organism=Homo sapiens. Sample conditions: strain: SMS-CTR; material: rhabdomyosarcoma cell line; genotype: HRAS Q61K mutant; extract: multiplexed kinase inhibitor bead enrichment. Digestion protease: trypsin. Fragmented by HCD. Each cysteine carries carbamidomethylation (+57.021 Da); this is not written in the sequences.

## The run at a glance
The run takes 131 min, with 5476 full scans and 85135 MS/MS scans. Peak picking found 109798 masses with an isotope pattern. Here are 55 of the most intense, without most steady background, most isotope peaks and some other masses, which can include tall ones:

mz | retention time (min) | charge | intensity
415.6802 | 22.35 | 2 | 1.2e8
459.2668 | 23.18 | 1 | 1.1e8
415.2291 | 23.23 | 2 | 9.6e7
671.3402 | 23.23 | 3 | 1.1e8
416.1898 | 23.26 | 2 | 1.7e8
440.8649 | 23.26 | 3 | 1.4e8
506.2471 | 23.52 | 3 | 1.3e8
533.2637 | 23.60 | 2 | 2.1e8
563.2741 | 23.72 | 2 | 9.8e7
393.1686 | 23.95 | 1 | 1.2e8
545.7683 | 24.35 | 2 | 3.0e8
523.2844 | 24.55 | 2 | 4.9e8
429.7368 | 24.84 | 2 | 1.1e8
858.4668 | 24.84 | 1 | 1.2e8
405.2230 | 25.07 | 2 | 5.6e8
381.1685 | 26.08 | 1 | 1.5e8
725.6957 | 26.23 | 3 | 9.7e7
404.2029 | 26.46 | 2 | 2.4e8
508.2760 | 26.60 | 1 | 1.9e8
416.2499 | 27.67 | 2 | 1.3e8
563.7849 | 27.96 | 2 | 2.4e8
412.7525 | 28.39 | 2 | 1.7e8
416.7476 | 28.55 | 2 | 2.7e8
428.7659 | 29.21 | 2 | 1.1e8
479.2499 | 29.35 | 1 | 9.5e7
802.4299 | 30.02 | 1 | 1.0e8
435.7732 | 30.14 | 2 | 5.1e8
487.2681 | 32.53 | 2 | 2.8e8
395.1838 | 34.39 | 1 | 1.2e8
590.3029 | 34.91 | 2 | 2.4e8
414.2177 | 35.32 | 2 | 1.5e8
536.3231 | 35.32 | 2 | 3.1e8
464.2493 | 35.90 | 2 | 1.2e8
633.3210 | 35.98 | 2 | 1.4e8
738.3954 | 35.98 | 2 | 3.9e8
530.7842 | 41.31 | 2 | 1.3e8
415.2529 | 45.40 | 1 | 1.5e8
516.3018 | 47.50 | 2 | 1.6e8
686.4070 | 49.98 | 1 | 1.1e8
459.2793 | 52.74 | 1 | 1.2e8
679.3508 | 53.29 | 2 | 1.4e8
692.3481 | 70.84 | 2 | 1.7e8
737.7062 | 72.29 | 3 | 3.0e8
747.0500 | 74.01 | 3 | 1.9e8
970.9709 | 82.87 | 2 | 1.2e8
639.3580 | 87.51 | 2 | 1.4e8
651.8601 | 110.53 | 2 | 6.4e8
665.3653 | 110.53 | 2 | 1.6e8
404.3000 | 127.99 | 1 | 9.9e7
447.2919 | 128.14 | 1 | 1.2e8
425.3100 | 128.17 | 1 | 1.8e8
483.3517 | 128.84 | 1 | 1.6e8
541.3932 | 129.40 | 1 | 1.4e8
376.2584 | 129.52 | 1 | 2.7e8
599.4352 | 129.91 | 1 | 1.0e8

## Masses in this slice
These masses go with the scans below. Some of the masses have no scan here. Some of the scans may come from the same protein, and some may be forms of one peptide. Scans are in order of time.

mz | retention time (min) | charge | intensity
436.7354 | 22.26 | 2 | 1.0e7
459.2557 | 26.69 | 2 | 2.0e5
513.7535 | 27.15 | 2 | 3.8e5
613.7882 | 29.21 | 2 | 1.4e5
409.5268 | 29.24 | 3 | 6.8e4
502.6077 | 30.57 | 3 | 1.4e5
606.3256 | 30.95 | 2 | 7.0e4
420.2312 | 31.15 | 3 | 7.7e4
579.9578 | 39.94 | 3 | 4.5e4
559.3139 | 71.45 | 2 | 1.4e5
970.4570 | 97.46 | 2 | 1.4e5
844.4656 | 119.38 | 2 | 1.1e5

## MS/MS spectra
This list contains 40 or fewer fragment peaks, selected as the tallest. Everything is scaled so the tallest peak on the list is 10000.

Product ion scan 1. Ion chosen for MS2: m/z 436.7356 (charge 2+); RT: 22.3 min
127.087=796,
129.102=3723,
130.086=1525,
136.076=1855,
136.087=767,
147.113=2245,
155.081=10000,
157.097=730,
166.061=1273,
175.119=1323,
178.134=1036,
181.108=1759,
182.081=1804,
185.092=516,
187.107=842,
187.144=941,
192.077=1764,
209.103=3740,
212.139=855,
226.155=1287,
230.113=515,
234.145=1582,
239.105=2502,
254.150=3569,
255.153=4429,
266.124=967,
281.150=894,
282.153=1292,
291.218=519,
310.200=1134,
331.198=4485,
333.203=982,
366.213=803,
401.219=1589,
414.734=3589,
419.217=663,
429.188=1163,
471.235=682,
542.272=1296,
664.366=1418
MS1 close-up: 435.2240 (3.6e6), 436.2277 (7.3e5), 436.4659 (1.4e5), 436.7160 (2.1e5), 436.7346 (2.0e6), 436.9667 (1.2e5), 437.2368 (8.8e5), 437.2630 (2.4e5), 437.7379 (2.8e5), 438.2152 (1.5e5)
Peak annotations: 129.10 y1-H2O | 130.09 y1-NH3 | 136.08 immonium Y | 147.11 y1 | 181.11 a2 | 209.10 b2 | 234.15 y2 | 266.12 b3 | 331.20 y3 | 401.22 y7 2+ | 429.19 b4 | 471.24 int. HGYI | 542.27 b5 | 664.37 y6
Match: AHGYIPSK
Confidence in the match: near certain, 99%
Competing matches: n/a

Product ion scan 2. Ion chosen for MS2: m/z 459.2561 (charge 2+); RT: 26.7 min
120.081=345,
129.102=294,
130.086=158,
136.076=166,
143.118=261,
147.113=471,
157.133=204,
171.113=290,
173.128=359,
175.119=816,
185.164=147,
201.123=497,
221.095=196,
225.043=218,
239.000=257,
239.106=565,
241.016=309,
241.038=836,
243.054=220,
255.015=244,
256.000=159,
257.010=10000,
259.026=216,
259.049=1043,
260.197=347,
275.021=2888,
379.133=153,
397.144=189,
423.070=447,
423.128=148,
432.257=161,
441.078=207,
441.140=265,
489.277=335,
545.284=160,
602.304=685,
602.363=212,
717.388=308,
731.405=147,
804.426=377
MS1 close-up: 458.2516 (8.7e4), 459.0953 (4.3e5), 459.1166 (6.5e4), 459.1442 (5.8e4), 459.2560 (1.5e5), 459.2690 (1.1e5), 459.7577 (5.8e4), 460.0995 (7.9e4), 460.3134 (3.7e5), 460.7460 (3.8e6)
Peak annotations: 173.13 a2 | 175.12 y1 | 201.12 b2 | 432.26 y4 | 489.28 y5 | 602.36 y6 | 717.39 y7 | 804.43 y8
Match: LSDIGSGIR
Confidence in the match: very likely, 90%
Competing matches: n/a

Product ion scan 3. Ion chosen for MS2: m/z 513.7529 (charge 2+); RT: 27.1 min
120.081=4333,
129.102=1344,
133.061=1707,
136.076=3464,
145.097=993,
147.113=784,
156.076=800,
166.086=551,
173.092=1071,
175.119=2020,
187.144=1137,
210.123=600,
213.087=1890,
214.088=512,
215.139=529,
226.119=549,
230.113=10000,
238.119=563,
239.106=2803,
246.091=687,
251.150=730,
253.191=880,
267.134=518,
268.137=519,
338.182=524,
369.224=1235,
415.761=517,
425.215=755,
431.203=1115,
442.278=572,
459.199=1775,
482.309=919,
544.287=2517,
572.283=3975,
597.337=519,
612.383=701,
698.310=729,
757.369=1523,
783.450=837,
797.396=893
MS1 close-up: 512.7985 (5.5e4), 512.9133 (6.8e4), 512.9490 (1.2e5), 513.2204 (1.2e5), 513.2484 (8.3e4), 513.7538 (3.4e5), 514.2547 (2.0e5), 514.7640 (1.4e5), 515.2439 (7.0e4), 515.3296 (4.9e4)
Peak annotations: 120.08 immonium F | 133.06 y1 | 213.09 y2-NH3 | 226.12 int. PQ | 230.11 y2 | 251.15 int. HL | 338.18 int. SHL | 425.22 int. SSHL | 431.20 a4 | 459.20 b4 | 544.29 a5 | 572.28 b5 | 797.40 b7
Match: FSSHLPQPN
Confidence in the match: near certain, 98%
Competing matches: n/a

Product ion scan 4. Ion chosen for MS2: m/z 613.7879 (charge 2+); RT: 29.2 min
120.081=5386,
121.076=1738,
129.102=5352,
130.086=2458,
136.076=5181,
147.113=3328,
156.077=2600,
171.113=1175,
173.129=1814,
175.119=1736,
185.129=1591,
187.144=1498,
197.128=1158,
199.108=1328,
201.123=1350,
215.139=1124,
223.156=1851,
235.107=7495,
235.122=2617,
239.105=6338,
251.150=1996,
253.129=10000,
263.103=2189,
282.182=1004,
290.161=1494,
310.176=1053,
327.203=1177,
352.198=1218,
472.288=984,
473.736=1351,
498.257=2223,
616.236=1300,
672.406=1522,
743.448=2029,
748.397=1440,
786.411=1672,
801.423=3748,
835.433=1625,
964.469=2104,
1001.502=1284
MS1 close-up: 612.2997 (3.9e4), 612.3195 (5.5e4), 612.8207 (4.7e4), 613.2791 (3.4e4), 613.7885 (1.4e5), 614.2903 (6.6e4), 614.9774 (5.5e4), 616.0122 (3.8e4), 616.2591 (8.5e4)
Peak annotations: 120.08 immonium F | 129.10 y1-H2O | 130.09 y1-NH3 | 136.08 immonium Y | 147.11 y1 | 235.11 a2 | 263.10 b2 | 310.18 y2 | 352.20 int. HIT | 473.74 y8-H2O 2+ | 498.26 y4 | 616.24 b5 | 748.40 y6 | 835.43 y7 | 964.47 y8
Match: DFESHITSYK
Confidence in the match: near certain, 99%
Competing matches: n/a

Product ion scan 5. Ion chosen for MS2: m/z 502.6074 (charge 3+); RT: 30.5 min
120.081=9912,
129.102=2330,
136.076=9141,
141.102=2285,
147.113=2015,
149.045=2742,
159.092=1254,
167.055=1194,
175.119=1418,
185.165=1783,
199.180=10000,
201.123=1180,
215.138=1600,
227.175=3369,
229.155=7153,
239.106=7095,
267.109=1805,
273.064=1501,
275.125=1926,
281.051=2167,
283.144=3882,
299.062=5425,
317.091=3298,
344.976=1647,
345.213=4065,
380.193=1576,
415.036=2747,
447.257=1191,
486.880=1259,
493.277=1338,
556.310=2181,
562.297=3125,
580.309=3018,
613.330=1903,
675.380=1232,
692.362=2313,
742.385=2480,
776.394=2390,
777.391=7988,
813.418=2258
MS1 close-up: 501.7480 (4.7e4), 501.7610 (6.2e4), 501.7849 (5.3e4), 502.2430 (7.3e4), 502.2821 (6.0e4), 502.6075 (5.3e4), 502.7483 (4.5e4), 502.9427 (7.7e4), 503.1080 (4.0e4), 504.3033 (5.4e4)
Peak annotations: 129.10 y1-H2O | 147.11 y1 | 267.11 b2 | 380.19 b3 | 493.28 b4 | 562.30 b5-H2O | 580.31 b5 | 675.38 b6-H2O | 742.39 y7 | 813.42 y8
Match: HELLSLASSNHLGK
Confidence in the match: very likely, 90%
Competing matches: n/a

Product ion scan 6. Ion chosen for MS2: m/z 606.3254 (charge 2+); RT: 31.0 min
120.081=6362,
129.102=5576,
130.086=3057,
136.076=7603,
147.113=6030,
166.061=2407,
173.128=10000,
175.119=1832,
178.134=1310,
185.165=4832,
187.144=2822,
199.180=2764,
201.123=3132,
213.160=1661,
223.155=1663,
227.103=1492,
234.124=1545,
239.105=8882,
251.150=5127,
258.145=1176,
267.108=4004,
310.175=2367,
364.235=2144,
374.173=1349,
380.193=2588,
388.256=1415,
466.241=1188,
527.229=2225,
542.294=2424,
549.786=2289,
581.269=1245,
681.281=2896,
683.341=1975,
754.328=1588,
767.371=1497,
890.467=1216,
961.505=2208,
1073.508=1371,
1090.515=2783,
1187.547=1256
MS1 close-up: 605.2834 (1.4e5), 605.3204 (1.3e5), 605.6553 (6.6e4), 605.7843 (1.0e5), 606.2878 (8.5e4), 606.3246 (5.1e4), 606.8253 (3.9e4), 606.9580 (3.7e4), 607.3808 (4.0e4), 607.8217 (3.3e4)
Peak annotations: 129.10 y1-H2O | 130.09 y1-NH3 | 147.11 y1 | 223.16 a2 | 251.15 b2 | 258.15 y2-NH3 | 374.17 int. EIM | 388.26 y3 | 549.79 y9 2+ | 890.47 y7 | 961.51 y8
Match: LHAEIMELQK
Confidence in the match: near certain, 99%
Competing matches: n/a

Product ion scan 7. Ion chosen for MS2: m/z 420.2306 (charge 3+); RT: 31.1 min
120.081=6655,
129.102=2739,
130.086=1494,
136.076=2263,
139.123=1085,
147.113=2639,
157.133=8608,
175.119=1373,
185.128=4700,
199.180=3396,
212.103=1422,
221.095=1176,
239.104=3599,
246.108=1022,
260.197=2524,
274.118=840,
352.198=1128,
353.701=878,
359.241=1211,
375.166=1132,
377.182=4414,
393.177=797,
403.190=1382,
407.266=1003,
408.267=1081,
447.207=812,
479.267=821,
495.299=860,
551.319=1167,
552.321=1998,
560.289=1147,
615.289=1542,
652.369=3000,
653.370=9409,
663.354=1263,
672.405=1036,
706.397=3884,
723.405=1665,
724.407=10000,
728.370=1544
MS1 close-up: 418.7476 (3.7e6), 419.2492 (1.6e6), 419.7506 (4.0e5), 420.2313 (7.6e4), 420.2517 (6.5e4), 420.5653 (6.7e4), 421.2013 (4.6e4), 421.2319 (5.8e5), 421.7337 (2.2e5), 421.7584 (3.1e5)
Peak annotations: nothing assigned
Match: no reliable match

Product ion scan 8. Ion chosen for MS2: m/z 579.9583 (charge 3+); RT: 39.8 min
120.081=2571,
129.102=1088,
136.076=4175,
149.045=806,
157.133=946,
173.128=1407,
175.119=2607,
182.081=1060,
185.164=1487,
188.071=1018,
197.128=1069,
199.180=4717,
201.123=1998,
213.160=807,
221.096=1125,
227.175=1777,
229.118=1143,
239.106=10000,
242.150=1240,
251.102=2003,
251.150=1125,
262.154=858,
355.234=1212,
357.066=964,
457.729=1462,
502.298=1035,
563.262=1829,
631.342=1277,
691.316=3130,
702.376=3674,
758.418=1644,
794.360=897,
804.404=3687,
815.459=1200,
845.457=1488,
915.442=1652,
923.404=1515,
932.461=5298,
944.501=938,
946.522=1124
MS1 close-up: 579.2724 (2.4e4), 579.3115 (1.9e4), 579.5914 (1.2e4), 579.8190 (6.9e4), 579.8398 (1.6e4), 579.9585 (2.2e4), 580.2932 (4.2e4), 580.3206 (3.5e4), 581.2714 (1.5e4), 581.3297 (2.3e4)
Peak annotations: 175.12 y1 | 251.15 b2 | 502.30 y4 | 631.34 y5 | 702.38 y6 | 794.36 b7 | 815.46 y7 | 923.40 b8 | 944.50 y8
Match: HLPTGCQEIAEVEVR
Confidence in the match: near certain, 99%
Competing matches: n/a

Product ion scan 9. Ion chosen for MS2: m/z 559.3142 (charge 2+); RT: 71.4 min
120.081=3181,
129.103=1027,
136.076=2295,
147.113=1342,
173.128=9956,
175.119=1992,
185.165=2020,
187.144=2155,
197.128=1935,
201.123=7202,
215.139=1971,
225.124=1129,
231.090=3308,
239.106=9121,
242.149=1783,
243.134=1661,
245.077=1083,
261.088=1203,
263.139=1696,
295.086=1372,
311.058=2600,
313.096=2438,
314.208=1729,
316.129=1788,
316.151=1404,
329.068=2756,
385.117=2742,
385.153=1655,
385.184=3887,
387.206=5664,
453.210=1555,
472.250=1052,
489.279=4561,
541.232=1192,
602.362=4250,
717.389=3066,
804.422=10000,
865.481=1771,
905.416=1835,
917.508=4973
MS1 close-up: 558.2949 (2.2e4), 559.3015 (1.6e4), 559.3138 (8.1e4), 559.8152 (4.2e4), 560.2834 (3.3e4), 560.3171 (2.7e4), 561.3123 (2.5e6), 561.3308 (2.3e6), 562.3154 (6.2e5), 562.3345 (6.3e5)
Relative to scan 2, the neutral mass is about 200.12 Da heavier. Shared peaks include scan 2's y1, y5, y6, y7 and y8.
Peak annotations: 173.13 a2 | 175.12 y1 | 201.12 b2 | 314.21 b3 | 316.15 int. LSD | 472.25 y5-NH3 | 489.28 y5 | 602.36 y6 | 717.39 y7 | 804.42 y8 | 917.51 y9
Match: SLLSDIGSGIR
Confidence in the match: near certain, 99%
Competing matches: n/a

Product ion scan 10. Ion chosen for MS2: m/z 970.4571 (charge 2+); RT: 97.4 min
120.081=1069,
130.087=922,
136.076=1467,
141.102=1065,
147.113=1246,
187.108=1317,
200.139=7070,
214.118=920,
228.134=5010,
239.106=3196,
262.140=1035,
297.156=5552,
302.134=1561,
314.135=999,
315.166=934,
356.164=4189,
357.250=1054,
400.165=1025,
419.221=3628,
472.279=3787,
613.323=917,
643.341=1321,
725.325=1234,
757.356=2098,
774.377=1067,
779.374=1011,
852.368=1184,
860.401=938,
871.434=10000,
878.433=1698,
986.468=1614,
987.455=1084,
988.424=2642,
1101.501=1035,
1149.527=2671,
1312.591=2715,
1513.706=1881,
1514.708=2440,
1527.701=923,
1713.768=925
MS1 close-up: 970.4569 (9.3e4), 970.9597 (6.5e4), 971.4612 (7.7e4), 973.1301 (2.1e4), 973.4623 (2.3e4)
Peak annotations: 130.09 y1-NH3 | 136.08 immonium Y | 147.11 y1 | 187.11 int. SV | 200.14 a2 | 228.13 b2 | 262.14 y2 | 297.16 b3-H2O | 302.13 int. SVD | 315.17 b3 | 400.17 int. PMGN | 472.28 y4 | 643.34 y6 | 757.36 y7-NH3 | 774.38 y7 | 871.43 y8 | 986.47 y9 | 1149.53 y10 | 1312.59 y11
Match: NLSVDVYYDPMGNPLDK
Confidence in the match: near certain, 99%
Competing matches: n/a

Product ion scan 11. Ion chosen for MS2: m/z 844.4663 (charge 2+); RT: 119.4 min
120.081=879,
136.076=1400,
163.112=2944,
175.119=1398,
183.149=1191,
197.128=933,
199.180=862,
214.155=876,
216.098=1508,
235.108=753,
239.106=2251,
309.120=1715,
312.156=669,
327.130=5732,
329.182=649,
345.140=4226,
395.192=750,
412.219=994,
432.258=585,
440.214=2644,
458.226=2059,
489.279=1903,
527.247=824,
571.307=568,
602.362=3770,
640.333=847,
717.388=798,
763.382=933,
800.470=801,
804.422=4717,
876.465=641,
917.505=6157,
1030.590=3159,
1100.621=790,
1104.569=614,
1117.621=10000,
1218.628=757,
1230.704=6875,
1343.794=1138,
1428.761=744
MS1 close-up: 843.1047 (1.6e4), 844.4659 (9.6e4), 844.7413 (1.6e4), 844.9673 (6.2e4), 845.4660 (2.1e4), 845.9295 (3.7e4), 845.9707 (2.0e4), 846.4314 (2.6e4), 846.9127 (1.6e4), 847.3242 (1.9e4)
Against scan 9, the neutral mass is about 570.30 Da heavier. Recurring here: that scan's y1, y5, y6, y7, y8 and y9.
Peak annotations: 175.12 y1 | 216.10 int. SQ | 327.13 b3-H2O | 329.18 int. SQI | 345.14 b3 | 432.26 y4 | 440.21 b4-H2O | 458.23 b4 | 489.28 y5 | 571.31 b5 | 602.36 y6 | 640.33 b6-H2O | 717.39 y7 | 804.42 y8 | 917.51 y9 | 1030.59 y10 | 1117.62 y11 | 1230.70 y12 | 1343.79 y13
Match: ESQILSLLSDIGSGIR
Confidence in the match: near certain, 99%
Competing matches: n/a

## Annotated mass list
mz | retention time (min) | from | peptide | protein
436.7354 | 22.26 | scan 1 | AHGYIPSK | PLG
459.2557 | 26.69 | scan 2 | LSDIGSGIR | CHUK
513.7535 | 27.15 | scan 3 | FSSHLPQPN | CHUK
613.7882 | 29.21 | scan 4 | DFESHITSYK | EIF3CL (or a close relative)
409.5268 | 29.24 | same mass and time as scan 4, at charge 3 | DFESHITSYK | EIF3CL (or a close relative)
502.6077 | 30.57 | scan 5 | HELLSLASSNHLGK | EIF3H
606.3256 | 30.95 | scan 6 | LHAEIMELQK | CHUK
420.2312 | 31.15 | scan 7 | unlabelled | -
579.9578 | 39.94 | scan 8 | HLPTGCQEIAEVEVR | IPMK
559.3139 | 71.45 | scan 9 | SLLSDIGSGIR | CHUK
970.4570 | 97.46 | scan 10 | NLSVDVYYDPMGNPLDK | TGM3
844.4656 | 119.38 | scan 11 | ESQILSLLSDIGSGIR | CHUK

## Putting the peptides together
- Scans 2, 3, 6, 9 and 11: 5 peptides of Inhibitor of nuclear factor kappa-B kinase subunit alpha (CHUK, O15111). These scans cover residues 118-133, 254-262 and 537-546 of its 745 residues.